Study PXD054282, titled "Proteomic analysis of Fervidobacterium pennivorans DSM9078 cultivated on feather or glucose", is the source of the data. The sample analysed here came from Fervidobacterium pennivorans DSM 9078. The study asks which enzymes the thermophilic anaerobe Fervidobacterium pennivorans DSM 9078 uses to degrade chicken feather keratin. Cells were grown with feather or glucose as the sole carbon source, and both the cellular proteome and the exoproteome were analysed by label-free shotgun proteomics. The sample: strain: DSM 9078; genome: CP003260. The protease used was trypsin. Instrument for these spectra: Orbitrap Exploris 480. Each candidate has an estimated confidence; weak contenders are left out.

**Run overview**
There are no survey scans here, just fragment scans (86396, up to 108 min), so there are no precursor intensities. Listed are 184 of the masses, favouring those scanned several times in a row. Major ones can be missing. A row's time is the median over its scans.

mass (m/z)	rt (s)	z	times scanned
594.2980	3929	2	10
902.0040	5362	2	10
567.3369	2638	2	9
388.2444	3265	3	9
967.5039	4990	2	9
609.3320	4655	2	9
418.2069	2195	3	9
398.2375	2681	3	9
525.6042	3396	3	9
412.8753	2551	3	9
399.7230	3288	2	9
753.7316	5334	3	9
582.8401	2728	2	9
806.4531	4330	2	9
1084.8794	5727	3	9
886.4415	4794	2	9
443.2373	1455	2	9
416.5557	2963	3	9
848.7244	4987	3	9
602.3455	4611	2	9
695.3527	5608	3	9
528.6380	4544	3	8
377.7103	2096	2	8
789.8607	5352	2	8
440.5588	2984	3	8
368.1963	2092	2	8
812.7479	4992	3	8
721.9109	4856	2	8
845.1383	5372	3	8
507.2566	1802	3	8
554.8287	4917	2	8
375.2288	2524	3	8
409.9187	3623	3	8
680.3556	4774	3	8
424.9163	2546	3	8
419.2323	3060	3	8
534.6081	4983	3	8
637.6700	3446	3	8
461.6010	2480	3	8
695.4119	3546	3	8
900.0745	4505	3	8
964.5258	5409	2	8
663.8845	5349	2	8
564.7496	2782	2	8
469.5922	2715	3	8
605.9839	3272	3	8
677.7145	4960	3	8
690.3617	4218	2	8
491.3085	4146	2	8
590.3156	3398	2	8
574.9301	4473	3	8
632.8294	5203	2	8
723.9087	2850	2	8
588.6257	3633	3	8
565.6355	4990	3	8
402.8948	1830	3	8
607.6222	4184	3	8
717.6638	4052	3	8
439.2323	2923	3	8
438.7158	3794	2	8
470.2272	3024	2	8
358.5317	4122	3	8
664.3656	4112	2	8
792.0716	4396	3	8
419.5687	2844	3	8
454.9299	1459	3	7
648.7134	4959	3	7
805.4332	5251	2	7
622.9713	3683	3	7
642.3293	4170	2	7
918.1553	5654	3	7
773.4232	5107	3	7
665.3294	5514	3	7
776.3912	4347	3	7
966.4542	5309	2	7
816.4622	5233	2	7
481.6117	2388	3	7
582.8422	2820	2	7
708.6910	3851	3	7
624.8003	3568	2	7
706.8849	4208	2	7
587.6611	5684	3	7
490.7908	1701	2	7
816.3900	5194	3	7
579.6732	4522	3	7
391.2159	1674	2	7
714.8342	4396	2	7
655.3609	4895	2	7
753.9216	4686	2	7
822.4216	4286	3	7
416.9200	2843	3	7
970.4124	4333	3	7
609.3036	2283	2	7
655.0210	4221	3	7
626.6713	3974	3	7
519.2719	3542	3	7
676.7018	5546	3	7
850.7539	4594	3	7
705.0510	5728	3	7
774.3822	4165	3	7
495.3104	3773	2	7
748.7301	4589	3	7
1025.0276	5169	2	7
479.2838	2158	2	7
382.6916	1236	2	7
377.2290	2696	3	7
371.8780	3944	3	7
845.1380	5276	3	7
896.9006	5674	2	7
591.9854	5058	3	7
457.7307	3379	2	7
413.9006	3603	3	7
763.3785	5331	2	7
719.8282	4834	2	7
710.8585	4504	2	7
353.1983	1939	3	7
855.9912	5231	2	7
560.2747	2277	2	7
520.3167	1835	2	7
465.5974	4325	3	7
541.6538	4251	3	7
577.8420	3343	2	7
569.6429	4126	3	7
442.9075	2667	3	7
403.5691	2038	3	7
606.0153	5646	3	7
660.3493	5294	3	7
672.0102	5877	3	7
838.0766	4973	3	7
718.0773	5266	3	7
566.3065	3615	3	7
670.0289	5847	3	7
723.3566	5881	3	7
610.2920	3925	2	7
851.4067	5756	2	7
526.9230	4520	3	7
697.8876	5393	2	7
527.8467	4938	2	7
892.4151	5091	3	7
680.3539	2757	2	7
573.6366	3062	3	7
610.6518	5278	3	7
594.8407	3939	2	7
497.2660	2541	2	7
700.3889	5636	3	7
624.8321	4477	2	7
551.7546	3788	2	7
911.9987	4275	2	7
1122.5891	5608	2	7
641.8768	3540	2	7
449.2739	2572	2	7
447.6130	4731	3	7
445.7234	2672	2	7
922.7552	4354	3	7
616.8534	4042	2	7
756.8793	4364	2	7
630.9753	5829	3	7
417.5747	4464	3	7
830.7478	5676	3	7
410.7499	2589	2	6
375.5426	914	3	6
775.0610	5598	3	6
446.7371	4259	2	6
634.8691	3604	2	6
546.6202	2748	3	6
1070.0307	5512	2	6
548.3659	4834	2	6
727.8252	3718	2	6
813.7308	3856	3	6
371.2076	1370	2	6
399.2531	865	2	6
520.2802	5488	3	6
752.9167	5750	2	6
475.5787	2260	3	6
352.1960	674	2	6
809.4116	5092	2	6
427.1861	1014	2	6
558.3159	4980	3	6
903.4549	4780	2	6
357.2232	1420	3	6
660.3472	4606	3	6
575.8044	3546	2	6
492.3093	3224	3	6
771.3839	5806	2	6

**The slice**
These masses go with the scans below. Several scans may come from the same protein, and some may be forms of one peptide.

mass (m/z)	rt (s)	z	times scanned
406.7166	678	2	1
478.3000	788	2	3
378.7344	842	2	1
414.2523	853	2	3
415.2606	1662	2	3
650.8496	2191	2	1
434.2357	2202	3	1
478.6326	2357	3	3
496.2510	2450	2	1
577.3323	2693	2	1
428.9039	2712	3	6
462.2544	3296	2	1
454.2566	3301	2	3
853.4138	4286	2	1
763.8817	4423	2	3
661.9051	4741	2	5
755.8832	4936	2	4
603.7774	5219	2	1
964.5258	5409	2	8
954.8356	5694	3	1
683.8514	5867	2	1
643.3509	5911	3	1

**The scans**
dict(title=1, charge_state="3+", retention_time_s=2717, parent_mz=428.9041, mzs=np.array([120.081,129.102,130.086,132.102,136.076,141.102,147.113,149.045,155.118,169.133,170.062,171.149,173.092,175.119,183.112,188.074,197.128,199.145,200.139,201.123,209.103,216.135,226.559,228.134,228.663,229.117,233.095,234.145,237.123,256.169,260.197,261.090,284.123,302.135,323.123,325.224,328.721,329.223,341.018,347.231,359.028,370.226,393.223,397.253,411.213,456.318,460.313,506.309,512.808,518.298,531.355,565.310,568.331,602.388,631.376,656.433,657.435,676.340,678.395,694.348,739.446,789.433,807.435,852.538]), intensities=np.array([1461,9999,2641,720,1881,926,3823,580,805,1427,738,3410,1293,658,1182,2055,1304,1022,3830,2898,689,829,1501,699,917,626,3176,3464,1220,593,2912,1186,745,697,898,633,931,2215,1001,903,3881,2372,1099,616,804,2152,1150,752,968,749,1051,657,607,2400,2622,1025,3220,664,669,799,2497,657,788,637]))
Proposed sequence: MEATIHAALLSK (confidence 99%)
Protein: Phosphotransacetylase (Ferpe_0345, H9UAE3)
Peak annotations:
y1-H2O 129.102
y1 147.113
y2 234.145
a2 233.095
y1-NH3 130.086
y7 739.446
y6 602.388
y7(2+) 370.226
y3-H2O 329.223
b2 261.090
y4 460.313
IHAA internal 393.223
y5 531.355
y10(2+) 512.808
y3 347.231
y2-H2O 216.135
EAT-H2O internal 284.123
EAT internal 302.135
y8 852.538
y11-H2O(2+) 568.331

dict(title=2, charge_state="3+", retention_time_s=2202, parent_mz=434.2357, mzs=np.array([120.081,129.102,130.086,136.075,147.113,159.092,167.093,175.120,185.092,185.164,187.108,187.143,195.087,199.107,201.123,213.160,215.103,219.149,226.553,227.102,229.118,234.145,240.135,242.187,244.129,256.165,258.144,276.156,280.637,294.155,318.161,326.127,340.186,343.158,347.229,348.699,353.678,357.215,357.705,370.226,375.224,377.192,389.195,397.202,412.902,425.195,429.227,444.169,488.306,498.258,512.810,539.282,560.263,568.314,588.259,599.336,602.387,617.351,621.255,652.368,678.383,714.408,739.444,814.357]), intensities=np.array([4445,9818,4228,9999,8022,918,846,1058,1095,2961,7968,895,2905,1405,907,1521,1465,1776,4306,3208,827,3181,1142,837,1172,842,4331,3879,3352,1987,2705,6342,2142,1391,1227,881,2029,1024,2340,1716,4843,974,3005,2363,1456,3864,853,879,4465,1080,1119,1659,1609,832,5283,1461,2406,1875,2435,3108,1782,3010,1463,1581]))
Against scan 1, the neutral mass is about 15.99 Da heavier. The peaks in common include scan 1's y1, y2, y3, y6, y7, y7(2+) and y10(2+).
Proposed sequence: M[Oxidation]EATIHAALLSK (confidence 90%)
Protein: Phosphotransacetylase (Ferpe_0345, H9UAE3)
Peak annotations:
y1-H2O 129.102
y1 147.113
y1-NH3 130.086
y2 234.145
y6 602.387
y7(2+) 370.226
y7 739.444
parent-CH4SO(3+) 412.902
y3 347.229
y10(2+) 512.810
b5-CH4SO 498.258
Probable second peptide in the scan: MGHVYPEIVEK [z=3] - y2 276.156, b3 326.127, y3 375.224, b4 425.195, y4 488.306, b5 588.259, y5 617.351, b7 814.357

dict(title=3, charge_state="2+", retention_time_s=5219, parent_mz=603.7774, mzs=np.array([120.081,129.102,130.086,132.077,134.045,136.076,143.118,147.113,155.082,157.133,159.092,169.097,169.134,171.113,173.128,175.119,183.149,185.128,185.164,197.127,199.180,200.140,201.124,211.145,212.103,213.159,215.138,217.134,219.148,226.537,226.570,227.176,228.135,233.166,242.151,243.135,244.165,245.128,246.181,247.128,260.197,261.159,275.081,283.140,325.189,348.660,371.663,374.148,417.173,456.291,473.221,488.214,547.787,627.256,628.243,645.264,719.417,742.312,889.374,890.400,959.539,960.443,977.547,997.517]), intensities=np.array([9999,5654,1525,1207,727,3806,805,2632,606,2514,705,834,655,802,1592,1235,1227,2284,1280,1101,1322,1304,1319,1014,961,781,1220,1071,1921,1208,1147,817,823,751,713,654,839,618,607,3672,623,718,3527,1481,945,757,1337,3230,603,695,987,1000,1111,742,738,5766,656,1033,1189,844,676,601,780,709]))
Proposed sequence: NC[Carbamidomethyl]VVDGPFALD (confidence 99%)
Protein: Phosphotransacetylase (Ferpe_0345, H9UAE3)
Peak annotations:
immonium F 120.081
b6 645.264
y2 247.128
b2 275.081
b3 374.148
b8 889.374
b7 742.312
b4 473.221
b6-H2O 627.256
b6-NH3 628.243
y1 134.045
DGPF internal 417.173

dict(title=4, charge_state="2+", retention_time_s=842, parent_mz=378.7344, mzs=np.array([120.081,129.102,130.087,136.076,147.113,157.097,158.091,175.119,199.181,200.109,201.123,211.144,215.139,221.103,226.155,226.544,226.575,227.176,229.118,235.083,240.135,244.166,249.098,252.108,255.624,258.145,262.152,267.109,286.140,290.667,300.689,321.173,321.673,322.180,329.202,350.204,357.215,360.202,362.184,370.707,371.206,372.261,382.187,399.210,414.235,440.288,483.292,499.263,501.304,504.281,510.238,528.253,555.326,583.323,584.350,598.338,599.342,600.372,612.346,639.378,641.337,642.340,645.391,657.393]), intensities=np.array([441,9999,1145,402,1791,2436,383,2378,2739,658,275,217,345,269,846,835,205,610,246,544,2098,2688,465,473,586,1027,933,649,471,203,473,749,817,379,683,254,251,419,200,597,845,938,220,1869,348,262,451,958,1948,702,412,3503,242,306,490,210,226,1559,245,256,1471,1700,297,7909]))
Proposed sequence: VGVEKPK (confidence 99%)
Protein: Phosphotransacetylase (Ferpe_0345, H9UAE3)
Peak annotations:
a2 129.102
y6 657.393
y2 244.166
b2 157.097
EK-H2O internal 240.135
y4 501.304
y1 147.113
y5 600.372
y1-NH3 130.087
EK internal 258.145
y3 372.261
y2-H2O 226.155
y6(2+) 329.202
y5(2+) 300.689
GVE internal 286.140
y4-H2O 483.292
GVEK internal 414.235
VE-CO internal 201.123
y6-H2O 639.378
VEK internal 357.215
VE internal 229.118

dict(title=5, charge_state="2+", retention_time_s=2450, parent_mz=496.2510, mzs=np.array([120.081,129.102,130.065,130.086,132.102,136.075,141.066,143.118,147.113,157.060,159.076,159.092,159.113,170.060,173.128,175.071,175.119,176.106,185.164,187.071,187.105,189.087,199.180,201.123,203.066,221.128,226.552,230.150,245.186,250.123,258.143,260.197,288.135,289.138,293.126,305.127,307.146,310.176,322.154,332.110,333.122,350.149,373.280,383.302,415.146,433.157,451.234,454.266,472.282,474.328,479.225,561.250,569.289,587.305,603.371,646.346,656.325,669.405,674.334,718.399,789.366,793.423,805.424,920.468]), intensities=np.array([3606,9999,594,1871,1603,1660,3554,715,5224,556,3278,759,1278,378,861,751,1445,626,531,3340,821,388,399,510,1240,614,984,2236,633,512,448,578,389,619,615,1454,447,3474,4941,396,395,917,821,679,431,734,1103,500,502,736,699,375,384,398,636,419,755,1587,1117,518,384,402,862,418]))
Proposed sequence: ADSDETKLL (confidence 99%)
Protein: Phosphotransacetylase (Ferpe_0345, H9UAE3)
Peak annotations:
b2 187.071
a2 159.076
y1 132.102
y7 805.424
y3 373.280
y4 474.328
y5 603.371
y2 245.186
y6 718.399

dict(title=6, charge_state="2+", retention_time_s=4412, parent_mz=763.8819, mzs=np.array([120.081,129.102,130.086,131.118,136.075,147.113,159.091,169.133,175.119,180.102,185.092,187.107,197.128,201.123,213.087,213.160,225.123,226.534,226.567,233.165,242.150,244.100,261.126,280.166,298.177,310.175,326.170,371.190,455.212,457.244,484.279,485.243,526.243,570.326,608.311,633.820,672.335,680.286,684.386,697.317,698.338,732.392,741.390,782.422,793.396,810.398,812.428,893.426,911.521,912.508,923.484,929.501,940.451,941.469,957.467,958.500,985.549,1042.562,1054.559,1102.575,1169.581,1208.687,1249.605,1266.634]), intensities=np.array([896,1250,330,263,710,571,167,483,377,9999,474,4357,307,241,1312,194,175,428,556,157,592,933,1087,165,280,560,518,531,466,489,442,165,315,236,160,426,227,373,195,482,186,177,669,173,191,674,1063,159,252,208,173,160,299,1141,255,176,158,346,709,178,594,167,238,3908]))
Proposed sequence: IM[Oxidation]PDIEAGNIFYK (confidence 99%)
Protein: Phosphotransacetylase (Ferpe_0345, H9UAE3)
Peak annotations:
y11 1266.634
y1-H2O 129.102
y8 941.469
b2 261.126
y7 812.428
immonium F 120.081
immonium Y 136.075
y9 1054.559
y6 741.390
y10 1169.581
y1 147.113
y2 310.175
IEAG internal 371.190
PDI internal 326.170
y3 457.244
b6-H2O 697.317
PDIE internal 455.212
y11(2+) 633.820
y1-NH3 130.086
b2-CH4SO 197.128
y11-NH3 1249.605
y4 570.326
y12-H2O(2+) 698.338

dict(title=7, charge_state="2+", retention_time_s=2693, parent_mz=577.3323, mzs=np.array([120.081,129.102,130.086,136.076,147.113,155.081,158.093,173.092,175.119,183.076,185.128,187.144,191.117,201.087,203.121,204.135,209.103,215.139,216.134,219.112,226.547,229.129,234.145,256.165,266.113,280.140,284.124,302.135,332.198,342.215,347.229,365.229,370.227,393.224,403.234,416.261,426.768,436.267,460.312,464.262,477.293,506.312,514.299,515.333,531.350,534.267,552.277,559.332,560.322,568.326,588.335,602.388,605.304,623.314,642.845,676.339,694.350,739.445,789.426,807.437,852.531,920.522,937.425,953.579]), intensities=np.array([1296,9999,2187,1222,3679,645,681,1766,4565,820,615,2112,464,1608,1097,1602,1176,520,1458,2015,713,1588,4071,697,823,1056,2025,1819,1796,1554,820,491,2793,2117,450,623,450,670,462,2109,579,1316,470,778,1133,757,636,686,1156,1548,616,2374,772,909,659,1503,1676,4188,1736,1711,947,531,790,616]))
Relative to scan 1, the neutral mass is about 131.04 Da lighter. Recurring here: scan 1's y2, y3, y4, y5, y6, y7, y7(2+) and y8.
Proposed sequence: EATIHAALLSK (confidence 99%)
Protein: Phosphotransacetylase (Ferpe_0345, H9UAE3)
Peak annotations:
y1-H2O 129.102
y7 739.445
y2 234.145
y1 147.113
y7(2+) 370.227
y6 602.388
y1-NH3 130.086
IHAA internal 393.224
TI-CO internal 187.144
b3-H2O 284.124
b3 302.135
a2 173.092
b8-H2O 789.426
b8 807.437
b7 694.350
b2 201.087
parent-H2O(2+) 568.326
b7-H2O 676.339
y2-H2O 216.134
HA internal 209.103
y5 531.350
HAA internal 280.140
y8 852.531
b6 623.314
b2-H2O 183.076
y3 347.229
b6-H2O 605.304
b5-H2O 534.267
AAL internal 256.165
b5 552.277
y9 953.579
AL internal 185.128
y9(2+) 477.293
b9 920.522
TI internal 215.139
y4 460.312
y8(2+) 426.768

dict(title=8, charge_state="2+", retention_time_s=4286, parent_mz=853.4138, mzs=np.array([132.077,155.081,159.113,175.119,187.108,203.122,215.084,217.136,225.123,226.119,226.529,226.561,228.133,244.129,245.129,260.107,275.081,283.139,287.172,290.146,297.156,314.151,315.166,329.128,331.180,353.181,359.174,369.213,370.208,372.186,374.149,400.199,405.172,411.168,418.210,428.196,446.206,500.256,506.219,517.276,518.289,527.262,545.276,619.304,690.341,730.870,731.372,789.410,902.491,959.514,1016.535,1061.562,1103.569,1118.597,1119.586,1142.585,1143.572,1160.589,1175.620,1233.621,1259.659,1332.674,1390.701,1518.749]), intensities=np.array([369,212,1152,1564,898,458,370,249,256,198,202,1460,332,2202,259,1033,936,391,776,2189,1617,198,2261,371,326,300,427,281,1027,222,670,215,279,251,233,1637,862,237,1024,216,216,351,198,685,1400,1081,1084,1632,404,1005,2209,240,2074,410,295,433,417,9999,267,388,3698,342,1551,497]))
Proposed sequence: NC[Carbamidomethyl]VVDGPFALDNAVSK (confidence 90%)
Protein: Phosphotransacetylase (Ferpe_0345, H9UAE3)
Peak annotations:
b2 275.081
b3 374.149
y11 1118.597
y12 1233.621
y13 1332.674
y10 1061.562
y5 518.289
Probable second peptide in the scan: SVGAMVGSGGIVAITDDR [z=2] - y1 175.119, b2 187.108, b3 244.129, y2 290.146, b4 315.166, y3 405.172, b5 446.206, y4 506.219, b6 545.276, y5 619.304, y6 690.341, y7 789.410, y8 902.491, y9 959.514, y10 1016.535, y11 1103.569, y12 1160.589, y13 1259.659, y14 1390.701, y16 1518.749

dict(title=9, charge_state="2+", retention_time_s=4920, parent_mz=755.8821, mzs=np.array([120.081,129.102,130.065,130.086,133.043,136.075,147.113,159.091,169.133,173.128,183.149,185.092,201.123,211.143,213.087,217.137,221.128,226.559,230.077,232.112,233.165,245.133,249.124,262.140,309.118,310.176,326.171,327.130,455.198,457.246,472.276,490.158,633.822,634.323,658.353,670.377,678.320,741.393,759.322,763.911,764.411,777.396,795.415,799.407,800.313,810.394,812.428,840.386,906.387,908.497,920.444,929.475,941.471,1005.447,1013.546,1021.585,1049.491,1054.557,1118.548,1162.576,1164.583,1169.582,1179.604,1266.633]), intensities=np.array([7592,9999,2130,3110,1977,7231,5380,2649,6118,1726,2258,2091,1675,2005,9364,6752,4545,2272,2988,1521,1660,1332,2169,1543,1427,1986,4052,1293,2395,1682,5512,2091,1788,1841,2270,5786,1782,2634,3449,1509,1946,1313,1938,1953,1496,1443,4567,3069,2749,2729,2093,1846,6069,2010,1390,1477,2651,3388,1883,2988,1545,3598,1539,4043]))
Against scan 6, the neutral mass is about 16.00 Da lighter. Shared peaks include that scan's y3, y6, y7, y8, y9, y10, y11 and y11(2+). Shifted by that mass: scan 6's b2 to 245.133.
Proposed sequence: IMPDIEAGNIFYK (confidence 99%)
Protein: Phosphotransacetylase (Ferpe_0345, H9UAE3)
Peak annotations:
y1-H2O 129.102
immonium F 120.081
immonium Y 136.075
a2 217.137
y8 941.471
y1 147.113
y7 812.428
PDI internal 326.171
y11 1266.633
y10 1169.582
y9 1054.557
y1-NH3 130.086
y6 741.393
y2 310.176
y11(2+) isotope 634.323
y11(2+) 633.822
y3 457.246
b2 245.133

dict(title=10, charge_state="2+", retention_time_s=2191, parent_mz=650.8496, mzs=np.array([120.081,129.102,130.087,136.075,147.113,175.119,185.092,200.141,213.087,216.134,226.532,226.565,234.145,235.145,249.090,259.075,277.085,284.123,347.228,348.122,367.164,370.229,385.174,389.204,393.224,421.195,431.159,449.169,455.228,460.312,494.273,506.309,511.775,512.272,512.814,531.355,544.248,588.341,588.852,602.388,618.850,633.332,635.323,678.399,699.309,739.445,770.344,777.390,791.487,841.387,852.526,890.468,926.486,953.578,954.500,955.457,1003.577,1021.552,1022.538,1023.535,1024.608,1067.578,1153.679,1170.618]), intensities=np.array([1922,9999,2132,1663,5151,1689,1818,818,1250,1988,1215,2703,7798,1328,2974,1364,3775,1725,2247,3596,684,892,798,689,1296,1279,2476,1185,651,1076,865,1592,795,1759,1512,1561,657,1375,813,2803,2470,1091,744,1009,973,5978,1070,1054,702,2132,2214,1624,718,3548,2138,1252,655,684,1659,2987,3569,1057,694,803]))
The same neutral mass as scan 2, at another charge and at about the same time. Recurring here: that scan's y1, y2, y3, y6, y7, y7(2+) and y10(2+).
Proposed sequence: M[Oxidation]EATIHAALLSK (confidence 99%)
Protein: Phosphotransacetylase (Ferpe_0345, H9UAE3)
Peak annotations:
y1-H2O 129.102
y2 234.145
y7 739.445
y1 147.113
b2 277.085
b3 348.122
y10 1024.608
y9 953.578
a2 249.090
y6 602.388
b4-H2O 431.159
parent-CH4SO(2+) 618.850
y3 347.228
y8 852.526
y1-NH3 130.087
b8 841.387
y2-H2O 216.134
b3-CH4SO 284.123
b9-CH4SO 890.468
y5 531.355
y10(2+) 512.814
b2-H2O 259.075
IHAA internal 393.224
b8(2+) 421.195
b2-CH4SO 213.087
b4 449.169
y4 460.312
b7 770.344
b8-CH4SO 777.390
b6 699.309
y7(2+) 370.229
b4-CH4SO 385.174
b5-H2O 544.248

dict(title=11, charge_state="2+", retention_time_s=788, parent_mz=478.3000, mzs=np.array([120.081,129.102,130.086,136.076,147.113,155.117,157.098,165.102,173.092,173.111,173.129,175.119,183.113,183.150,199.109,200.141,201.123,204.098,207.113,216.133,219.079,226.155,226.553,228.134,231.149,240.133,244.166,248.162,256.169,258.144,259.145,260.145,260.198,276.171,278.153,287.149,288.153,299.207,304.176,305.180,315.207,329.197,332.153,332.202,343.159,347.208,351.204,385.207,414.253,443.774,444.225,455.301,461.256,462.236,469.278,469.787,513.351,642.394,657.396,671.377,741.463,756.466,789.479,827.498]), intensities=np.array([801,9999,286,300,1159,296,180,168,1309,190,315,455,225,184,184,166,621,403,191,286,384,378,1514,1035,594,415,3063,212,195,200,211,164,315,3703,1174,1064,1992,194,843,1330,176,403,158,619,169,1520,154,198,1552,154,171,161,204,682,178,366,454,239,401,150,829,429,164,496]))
Relative to scan 4, this peptide measures about 199.13 Da heavier. Shared peaks include that scan's y1, y2, y6 and y6(2+).
Proposed sequence: KAVGVEKPK (confidence 99%)
Protein: Phosphotransacetylase (Ferpe_0345, H9UAE3)
Peak annotations:
y1-H2O 129.102
y2 244.166
y8(2+) 414.253
y1 147.113
y8 827.498
y7 756.466
y6(2+) 329.197
y6 657.396
y2-H2O 226.155
parent-NH3(2+) 469.787
y1-NH3 130.086
b2-NH3 183.113
b3 299.207
b2 200.141
b5 455.301

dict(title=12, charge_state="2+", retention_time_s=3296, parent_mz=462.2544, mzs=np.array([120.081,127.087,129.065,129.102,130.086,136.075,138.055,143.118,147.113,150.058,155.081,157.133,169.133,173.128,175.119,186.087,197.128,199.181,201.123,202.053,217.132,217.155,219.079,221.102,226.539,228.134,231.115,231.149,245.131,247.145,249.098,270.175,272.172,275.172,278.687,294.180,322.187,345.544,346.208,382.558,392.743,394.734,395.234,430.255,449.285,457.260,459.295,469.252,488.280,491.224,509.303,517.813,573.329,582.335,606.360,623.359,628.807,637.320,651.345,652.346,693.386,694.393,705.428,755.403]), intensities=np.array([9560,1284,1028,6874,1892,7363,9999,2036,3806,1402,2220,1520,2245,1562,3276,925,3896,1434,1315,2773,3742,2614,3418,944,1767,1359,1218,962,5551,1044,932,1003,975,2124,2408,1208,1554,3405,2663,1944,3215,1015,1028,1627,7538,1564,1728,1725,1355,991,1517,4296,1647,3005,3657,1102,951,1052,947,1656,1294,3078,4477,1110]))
Proposed sequence: AM[Oxidation]VFLAGAK (confidence 99%)
Protein: Phosphotransacetylase (Ferpe_0345, H9UAE3)
Peak annotations:
immonium F 120.081
y1-H2O 129.102
y7 705.428
y1 147.113
y6 606.360
b2 219.079
y4 346.208
b2-CH4SO 155.081
y3 275.172
y1-NH3 130.086
y5 459.295
parent-CH4SO(2+) 430.255
y2-NH3 201.123

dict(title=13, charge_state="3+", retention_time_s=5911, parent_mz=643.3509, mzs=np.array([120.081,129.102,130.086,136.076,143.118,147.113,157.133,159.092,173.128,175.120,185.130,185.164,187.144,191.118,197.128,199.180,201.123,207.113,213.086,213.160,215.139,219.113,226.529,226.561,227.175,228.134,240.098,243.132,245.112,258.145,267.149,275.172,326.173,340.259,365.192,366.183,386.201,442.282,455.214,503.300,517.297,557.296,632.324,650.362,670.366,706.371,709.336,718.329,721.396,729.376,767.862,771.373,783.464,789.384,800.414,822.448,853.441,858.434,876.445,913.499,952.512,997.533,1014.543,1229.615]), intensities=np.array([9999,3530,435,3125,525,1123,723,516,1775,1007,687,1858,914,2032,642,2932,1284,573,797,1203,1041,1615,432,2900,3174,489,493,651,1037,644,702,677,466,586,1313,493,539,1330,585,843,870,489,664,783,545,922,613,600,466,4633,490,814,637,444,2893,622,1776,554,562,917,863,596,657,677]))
Proposed sequence: LLIVTDAGMTIAPDLEQK (confidence 99%)
Protein: Phosphotransacetylase (Ferpe_0345, H9UAE3)
Peak annotations:
y6 729.376
y1-H2O 129.102
b2 227.175
a2 199.180
y7 800.414
y6(2+) 365.192
y1 147.113
y8 913.499
y4 517.297
y2 275.172
y5 632.324
y9 1014.543
y2-NH3 258.145
b8 783.464
b10-H2O 997.533
b3 340.259
PDLE internal 455.214
y3-H2O 386.201
PDL internal 326.173
y1-NH3 130.086

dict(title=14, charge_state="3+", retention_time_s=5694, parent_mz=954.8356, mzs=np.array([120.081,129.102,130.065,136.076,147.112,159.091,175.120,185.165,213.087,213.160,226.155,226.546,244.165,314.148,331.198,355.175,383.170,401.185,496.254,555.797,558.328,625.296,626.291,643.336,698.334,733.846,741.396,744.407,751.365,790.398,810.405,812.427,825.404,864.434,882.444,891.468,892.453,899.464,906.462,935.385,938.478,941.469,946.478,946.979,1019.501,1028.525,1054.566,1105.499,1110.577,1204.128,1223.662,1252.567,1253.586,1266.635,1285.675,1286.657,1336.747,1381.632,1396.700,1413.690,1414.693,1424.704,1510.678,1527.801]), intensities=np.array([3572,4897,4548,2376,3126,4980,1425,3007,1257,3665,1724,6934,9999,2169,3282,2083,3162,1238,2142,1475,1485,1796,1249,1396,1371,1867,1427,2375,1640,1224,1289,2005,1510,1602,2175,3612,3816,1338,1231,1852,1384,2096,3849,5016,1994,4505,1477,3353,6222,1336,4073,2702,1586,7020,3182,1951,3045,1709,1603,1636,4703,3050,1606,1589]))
Compared with scan 6, this peptide measures about 1335.74 Da heavier. Recurring here: that scan's y1, y6, y7, y8, y9 and y11.
Proposed sequence: KGIVSPVAGDADILIM[Oxidation]PDIEAGNIFYK (confidence 90%)
Protein: Phosphotransacetylase (Ferpe_0345, H9UAE3)
Peak annotations:
y11 1266.635
b12 1110.577
y1-H2O 129.102
b13 1223.662
immonium F 120.081
y1 147.112
b14 1336.747
immonium Y 136.076
y8 941.469
y7 812.427
y11-NH3(2+) 625.296
y12 1413.690
y9 1054.566
b12(2+) 555.797
y6 741.396
y12-H2O(2+) 698.334

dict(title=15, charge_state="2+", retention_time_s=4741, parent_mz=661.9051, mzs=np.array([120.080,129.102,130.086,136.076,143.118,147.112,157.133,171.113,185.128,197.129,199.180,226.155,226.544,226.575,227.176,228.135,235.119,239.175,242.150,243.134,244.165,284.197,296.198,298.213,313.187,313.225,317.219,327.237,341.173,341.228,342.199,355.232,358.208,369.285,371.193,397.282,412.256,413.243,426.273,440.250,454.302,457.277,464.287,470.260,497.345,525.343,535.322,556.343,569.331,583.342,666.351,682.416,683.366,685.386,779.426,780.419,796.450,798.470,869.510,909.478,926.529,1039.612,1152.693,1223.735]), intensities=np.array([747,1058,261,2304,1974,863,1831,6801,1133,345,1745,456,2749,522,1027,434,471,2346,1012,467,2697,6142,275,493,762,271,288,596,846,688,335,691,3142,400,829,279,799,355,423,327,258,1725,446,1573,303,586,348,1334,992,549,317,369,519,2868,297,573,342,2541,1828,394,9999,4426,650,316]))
Proposed sequence: VAILGAIEVVNPK (confidence 99%)
Protein: Phosphotransacetylase (Ferpe_0345, H9UAE3)
Peak annotations:
y9 926.529
b2 171.113
b3 284.197
y10 1039.612
y3 358.208
y6 685.386
y2 244.165
y7 798.470
a2 143.118
AI-CO internal 157.133
y8 869.510
IL-CO internal 199.180
y4 457.277
y5 556.343
AI internal 185.128
y1-H2O 129.102
IL internal 227.176
LGA internal 242.150
y1 147.112
GAIE internal 371.193
VVN internal 313.187
AILG internal 355.232
y11 1152.693
b6 525.343
AIL internal 298.213
IE internal 243.134
y2-H2O 226.155
a4 369.285
IEV internal 342.199
y4-NH3 440.250
y12 1223.735
a6 497.345
b4 397.282
y1-NH3 130.086
b5 454.302

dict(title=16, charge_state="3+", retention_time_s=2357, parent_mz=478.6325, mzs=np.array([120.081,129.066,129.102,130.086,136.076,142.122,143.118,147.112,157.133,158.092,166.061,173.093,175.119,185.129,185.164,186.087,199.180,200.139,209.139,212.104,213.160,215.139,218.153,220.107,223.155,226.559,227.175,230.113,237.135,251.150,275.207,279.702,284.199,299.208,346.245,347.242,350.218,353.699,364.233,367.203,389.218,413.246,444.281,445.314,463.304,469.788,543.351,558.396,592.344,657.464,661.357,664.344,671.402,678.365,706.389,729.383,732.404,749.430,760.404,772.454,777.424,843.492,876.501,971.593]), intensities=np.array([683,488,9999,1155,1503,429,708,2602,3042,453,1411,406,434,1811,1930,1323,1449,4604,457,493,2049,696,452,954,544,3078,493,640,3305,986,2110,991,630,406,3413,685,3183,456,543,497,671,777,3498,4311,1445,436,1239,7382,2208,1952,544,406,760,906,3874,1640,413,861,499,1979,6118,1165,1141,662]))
Proposed sequence: VHLIENAVLVAKK (confidence 99%)
Protein: Phosphotransacetylase (Ferpe_0345, H9UAE3)
Peak annotations:
y1-H2O 129.102
y5 558.396
b7 777.424
AK internal 200.139
y4 445.314
b6 706.389
y3 346.245
b2 237.135
b3 350.218
y1 147.112
b5 592.344
y2 275.207
VL internal 213.160
y6 657.464
VL-CO internal 185.164
LI-CO internal 199.180
b4 463.304
NA internal 186.087
y1-NH3 130.086
b8 876.501
y5(2+) 279.702
HL internal 251.150
a7 749.430
b7(2+) 389.218
y9 971.593
AVL internal 284.199
HL-CO internal 223.155
HLI internal 364.233
b7-NH3 760.404
LI internal 227.175
a2 209.139
b6(2+) 353.699
NA-CO internal 158.092
VAK internal 299.208
Probable second peptide in the scan: LATQVPSIK [z=2] - b2 185.129, y4 444.281, y5 543.351, y7 772.454, y8 843.492

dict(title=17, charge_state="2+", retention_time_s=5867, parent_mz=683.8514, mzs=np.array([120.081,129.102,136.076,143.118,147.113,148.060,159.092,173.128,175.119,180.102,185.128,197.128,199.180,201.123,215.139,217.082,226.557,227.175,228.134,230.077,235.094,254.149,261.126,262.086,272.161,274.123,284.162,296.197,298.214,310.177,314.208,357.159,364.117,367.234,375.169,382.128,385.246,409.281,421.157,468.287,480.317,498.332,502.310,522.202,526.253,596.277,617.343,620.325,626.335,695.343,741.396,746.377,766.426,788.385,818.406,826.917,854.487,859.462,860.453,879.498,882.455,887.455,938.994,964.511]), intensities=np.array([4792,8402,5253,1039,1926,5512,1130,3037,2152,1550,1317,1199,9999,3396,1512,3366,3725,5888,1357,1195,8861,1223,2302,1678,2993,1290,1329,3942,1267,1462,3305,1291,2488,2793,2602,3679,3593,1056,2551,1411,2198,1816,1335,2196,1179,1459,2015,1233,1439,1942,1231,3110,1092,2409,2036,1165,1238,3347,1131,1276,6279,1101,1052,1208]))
Proposed sequence: LLSLALTC[Carbamidomethyl]LM[Oxidation]SE (confidence 99%)
Protein: Phosphotransacetylase (Ferpe_0345, H9UAE3)
Peak annotations:
a2 199.180
y2 235.094
b2 227.175
y1 148.060
b3-H2O 296.197
y3 382.128
LSLA internal 385.246
y2-H2O 217.082
b3 314.208
SLA internal 272.161
LTC[Carbamidomethyl] internal 375.169
C[Carbamidomethyl]LM[Oxidation] internal 421.157
y3-H2O 364.117
b5-H2O 480.317
TC[Carbamidomethyl]LM[Oxidation] internal 522.202
b5 498.332
LTC[Carbamidomethyl]-H2O internal 357.159
LAL internal 298.214
b8-H2O 854.487
SLA-H2O internal 254.149
b4-H2O 409.281

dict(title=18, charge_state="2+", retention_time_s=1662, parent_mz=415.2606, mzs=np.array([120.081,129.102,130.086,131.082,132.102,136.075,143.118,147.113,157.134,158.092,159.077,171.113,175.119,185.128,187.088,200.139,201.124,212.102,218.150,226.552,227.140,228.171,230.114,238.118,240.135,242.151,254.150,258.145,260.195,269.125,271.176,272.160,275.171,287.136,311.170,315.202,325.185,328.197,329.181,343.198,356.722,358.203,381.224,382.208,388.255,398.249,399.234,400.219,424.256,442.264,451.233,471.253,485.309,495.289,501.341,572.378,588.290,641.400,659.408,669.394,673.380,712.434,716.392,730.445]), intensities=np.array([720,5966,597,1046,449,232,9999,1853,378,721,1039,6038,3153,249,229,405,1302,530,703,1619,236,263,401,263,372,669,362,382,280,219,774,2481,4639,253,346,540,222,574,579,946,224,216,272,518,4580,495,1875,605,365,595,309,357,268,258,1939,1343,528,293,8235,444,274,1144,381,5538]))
Proposed sequence: VASAIIGAK (confidence 99%)
Protein: Phosphotransacetylase (Ferpe_0345, H9UAE3)
Peak annotations:
a2 143.118
y7 659.408
b2 171.113
y1-H2O 129.102
y8 730.445
y3 275.171
y4 388.255
SAI internal 272.160
y5 501.341
y1 147.113
y6 572.378
y2-NH3 201.124
y8-H2O 712.434
AS-CO internal 131.082
AS internal 159.077
ASAI internal 343.198
y2 218.150
IGA internal 242.151
y1-NH3 130.086
b5 442.264
b4 329.181
ASA-H2O internal 212.102
y2-H2O 200.139
ASA internal 230.114
b3 258.145
AI-CO internal 157.134
b3-H2O 240.135
b5-H2O 424.256
SAI-H2O internal 254.150
b4-H2O 311.170
y7-H2O 641.400
AI internal 185.128
y8-H2O(2+) 356.722

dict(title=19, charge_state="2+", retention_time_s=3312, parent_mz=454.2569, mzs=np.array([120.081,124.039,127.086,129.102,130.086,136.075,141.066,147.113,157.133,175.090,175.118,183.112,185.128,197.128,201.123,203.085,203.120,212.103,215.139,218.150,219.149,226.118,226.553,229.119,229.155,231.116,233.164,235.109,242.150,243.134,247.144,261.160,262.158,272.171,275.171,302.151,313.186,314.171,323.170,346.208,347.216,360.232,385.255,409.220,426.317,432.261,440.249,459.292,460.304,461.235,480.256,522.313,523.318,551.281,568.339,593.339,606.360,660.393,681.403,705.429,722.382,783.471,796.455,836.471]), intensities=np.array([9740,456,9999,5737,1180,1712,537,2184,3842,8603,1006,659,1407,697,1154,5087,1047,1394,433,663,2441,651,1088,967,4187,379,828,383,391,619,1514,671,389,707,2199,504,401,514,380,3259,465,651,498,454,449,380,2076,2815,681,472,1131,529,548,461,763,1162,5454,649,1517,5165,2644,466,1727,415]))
Against scan 12, the neutral mass is about 16.00 Da lighter. Shared peaks include scan 12's y1, y3, y4, y5, y6 and y7. Shifted by that mass: that scan's b2 to 203.085.
Proposed sequence: AMVFLAGAK (confidence 99%)
Protein: Phosphotransacetylase (Ferpe_0345, H9UAE3)
Peak annotations:
immonium F 120.081
a2 175.090
y1-H2O 129.102
y6 606.360
y7 705.429
b2 203.085
LA-CO internal 157.133
y4 346.208
y5 459.292
VF-CO internal 219.149
y3 275.171
y1 147.113
VF internal 247.144
LA internal 185.128
y1-NH3 130.086
y2-NH3 201.123
MV-CO internal 203.120
FL-CO internal 233.164
FL internal 261.160
y2 218.150
b3 302.151
y8 836.471
LAGA internal 313.186
LAG internal 242.150
MV internal 231.116

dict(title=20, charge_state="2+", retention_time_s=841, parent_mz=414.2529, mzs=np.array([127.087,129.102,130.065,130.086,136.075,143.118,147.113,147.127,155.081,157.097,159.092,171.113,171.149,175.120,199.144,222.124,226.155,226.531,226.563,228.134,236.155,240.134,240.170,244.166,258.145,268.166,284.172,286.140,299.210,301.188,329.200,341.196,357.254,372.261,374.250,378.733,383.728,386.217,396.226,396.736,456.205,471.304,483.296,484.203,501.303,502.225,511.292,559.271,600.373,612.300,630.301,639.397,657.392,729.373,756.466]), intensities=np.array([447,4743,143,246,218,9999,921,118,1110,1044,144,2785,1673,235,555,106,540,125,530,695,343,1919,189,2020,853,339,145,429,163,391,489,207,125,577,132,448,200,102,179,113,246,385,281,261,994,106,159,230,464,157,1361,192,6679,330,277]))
Relative to scan 4, the neutral mass is about 71.04 Da heavier. The peaks in common include scan 4's y1, y2, y3, y4, y5, y6 and y6(2+). Shifted by that mass: that scan's b2 to 228.134 (b3 here).
Proposed sequence: AVGVEKPK (confidence 99%)
Protein: Phosphotransacetylase (Ferpe_0345, H9UAE3)
Peak annotations:
a2 143.118
y6 657.392
y1-H2O 129.102
b2 171.113
y2 244.166
EK-H2O internal 240.134
VG internal 157.097
y4 501.303
y1 147.113
EK internal 258.145
b3 228.134
y3 372.261
y2-H2O 226.155
y6(2+) 329.200
y5 600.373
y7(2+) 378.733
GVE internal 286.140
y4-H2O 483.296
y7 756.466
y1-NH3 130.086

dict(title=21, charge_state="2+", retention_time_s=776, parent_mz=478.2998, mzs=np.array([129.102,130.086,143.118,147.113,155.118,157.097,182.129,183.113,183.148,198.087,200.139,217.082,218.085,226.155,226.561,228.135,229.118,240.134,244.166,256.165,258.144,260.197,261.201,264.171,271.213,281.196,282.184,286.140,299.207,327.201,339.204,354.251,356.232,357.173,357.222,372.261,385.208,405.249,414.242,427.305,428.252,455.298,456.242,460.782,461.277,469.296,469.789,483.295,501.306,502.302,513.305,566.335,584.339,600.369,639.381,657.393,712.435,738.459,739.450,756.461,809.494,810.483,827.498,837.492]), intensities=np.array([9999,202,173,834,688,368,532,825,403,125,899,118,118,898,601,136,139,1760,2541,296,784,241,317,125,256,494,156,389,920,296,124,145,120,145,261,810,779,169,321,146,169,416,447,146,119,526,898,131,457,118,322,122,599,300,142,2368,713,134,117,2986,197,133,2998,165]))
The same precursor as scan 11 and at about the same time. Shared peaks include scan 11's b2, b3, b5, y1, y2, y6, y7 and y8.
Proposed sequence: KAVGVEKPK (confidence 99%)
Protein: Phosphotransacetylase (Ferpe_0345, H9UAE3)
Peak annotations:
y1-H2O 129.102
y8 827.498
y7 756.461
y2 244.166
y6 657.393
EK-H2O internal 240.134
b3 299.207
b2 200.139
y2-H2O 226.155
parent-NH3(2+) 469.789
y1 147.113
b2-NH3 183.113
y3 372.261
EK internal 258.144
VGVE internal 385.208
b7 712.435
b6 584.339
b2-H2O 182.129
parent-H2O(2+) 469.296
b3-H2O 281.196
y4 501.306
b5 455.298
GVE internal 286.140
VG internal 157.097
y5 600.369
AVGV internal 327.201
VGV internal 256.165
a3 271.213
y1-NH3 130.086
b8 809.494
b8(2+) 405.249
b3-NH3 282.184
a5 427.305
y3-H2O 354.251
y6-H2O 639.381
VE internal 229.118
AVG internal 228.135
y4-H2O 483.295
b4-NH3 339.204
b6-H2O 566.335
b4 356.232

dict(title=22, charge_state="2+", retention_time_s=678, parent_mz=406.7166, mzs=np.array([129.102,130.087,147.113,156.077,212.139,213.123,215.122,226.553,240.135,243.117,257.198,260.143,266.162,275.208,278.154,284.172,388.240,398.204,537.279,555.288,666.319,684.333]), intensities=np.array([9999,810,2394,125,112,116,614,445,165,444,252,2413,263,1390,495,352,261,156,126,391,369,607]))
Proposed sequence: KEAAEHK (confidence 99%)
Protein: Phosphotransacetylase (Ferpe_0345, H9UAE3)
Peak annotations:
y1-H2O 129.102
y1 147.113
y1-NH3 130.087
y6 684.333
y5 555.288
b6 666.319
y2 284.172
y2-H2O 266.162
b2-H2O 240.135
parent-NH3(2+) 398.204
y5-H2O 537.279

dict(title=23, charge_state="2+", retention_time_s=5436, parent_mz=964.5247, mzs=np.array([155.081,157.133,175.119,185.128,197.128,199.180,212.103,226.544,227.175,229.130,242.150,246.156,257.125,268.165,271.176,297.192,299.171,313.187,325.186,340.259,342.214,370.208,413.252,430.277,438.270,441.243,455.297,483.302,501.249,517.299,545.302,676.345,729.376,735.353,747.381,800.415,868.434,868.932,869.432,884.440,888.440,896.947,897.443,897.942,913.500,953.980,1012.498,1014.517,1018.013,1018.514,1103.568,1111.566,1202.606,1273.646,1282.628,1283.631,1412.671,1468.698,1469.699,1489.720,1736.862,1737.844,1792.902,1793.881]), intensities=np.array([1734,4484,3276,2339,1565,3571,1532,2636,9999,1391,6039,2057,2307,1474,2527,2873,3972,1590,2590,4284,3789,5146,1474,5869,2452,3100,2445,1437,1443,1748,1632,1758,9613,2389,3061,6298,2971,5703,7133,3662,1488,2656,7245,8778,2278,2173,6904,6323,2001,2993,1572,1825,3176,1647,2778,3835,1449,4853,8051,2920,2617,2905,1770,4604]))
The same neutral mass as scan 13, in a different charge state, but 8 min earlier. Shared peaks include scan 13's b2, b3, y4, y6, y7 and y8.
Proposed sequence: LLIVTDAGMTIAPDLEQK (confidence 99%)
Protein: Phosphotransacetylase (Ferpe_0345, H9UAE3)
Peak annotations:
b2 227.175
y6 729.376
y7 800.415
b3 340.259
a2 199.180
y11 1202.606
y14 1489.720
y8 913.500
y4 517.299
y12 1273.646
Probable second peptide in the scan: AIGAGLAMGIGAIGPGIGEGNVGAHAMDAIAR [z=3] - y1 175.119, b2 185.128, b3 242.150, y2 246.156, b4 313.187, b5 370.208, y4 430.277, y5 545.302, y6 676.345, y7 747.381, y8 884.440, y10 1012.498, y11 1111.566, y13 1282.628, y15 1468.698

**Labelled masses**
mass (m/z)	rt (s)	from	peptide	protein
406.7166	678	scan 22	KEAAEHK	Phosphotransacetylase (H9UAE3)
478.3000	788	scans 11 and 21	KAVGVEKPK	Phosphotransacetylase (H9UAE3)
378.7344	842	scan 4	VGVEKPK	Phosphotransacetylase (H9UAE3)
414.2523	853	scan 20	AVGVEKPK	Phosphotransacetylase (H9UAE3)
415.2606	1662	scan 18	VASAIIGAK	Phosphotransacetylase (H9UAE3)
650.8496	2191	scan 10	M[Oxidation]EATIHAALLSK	Phosphotransacetylase (H9UAE3)
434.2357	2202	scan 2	M[Oxidation]EATIHAALLSK	Phosphotransacetylase (H9UAE3)
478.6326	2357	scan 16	VHLIENAVLVAKK	Phosphotransacetylase (H9UAE3)
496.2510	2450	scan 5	ADSDETKLL	Phosphotransacetylase (H9UAE3)
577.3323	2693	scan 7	EATIHAALLSK	Phosphotransacetylase (H9UAE3)
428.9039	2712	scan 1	MEATIHAALLSK	Phosphotransacetylase (H9UAE3)
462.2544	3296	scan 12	AM[Oxidation]VFLAGAK	Phosphotransacetylase (H9UAE3)
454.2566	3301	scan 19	AMVFLAGAK	Phosphotransacetylase (H9UAE3)
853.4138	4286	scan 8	NC[Carbamidomethyl]VVDGPFALDNAVSK	Phosphotransacetylase (H9UAE3)
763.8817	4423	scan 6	IM[Oxidation]PDIEAGNIFYK	Phosphotransacetylase (H9UAE3)
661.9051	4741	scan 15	VAILGAIEVVNPK	Phosphotransacetylase (H9UAE3)
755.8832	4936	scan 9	IMPDIEAGNIFYK	Phosphotransacetylase (H9UAE3)
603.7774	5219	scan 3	NC[Carbamidomethyl]VVDGPFALD	Phosphotransacetylase (H9UAE3)
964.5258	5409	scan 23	LLIVTDAGMTIAPDLEQK	Phosphotransacetylase (H9UAE3)
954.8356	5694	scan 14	KGIVSPVAGDADILIM[Oxidation]PDIEAGNIFYK	Phosphotransacetylase (H9UAE3)
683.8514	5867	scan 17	LLSLALTC[Carbamidomethyl]LM[Oxidation]SE	Phosphotransacetylase (H9UAE3)
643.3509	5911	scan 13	LLIVTDAGMTIAPDLEQK	Phosphotransacetylase (H9UAE3)

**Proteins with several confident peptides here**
- Scans 1, 2, 3, 4, 5, 6, 7, 8, 9, 10, 11, 12, 13, 14, 15, 16, 17, 18, 19, 20, 21, 22 and 23: 17 peptides of Phosphotransacetylase (Ferpe_0345, H9UAE3). These scans cover residues 132-195, 204-269 and 278-296 of its 296 residues.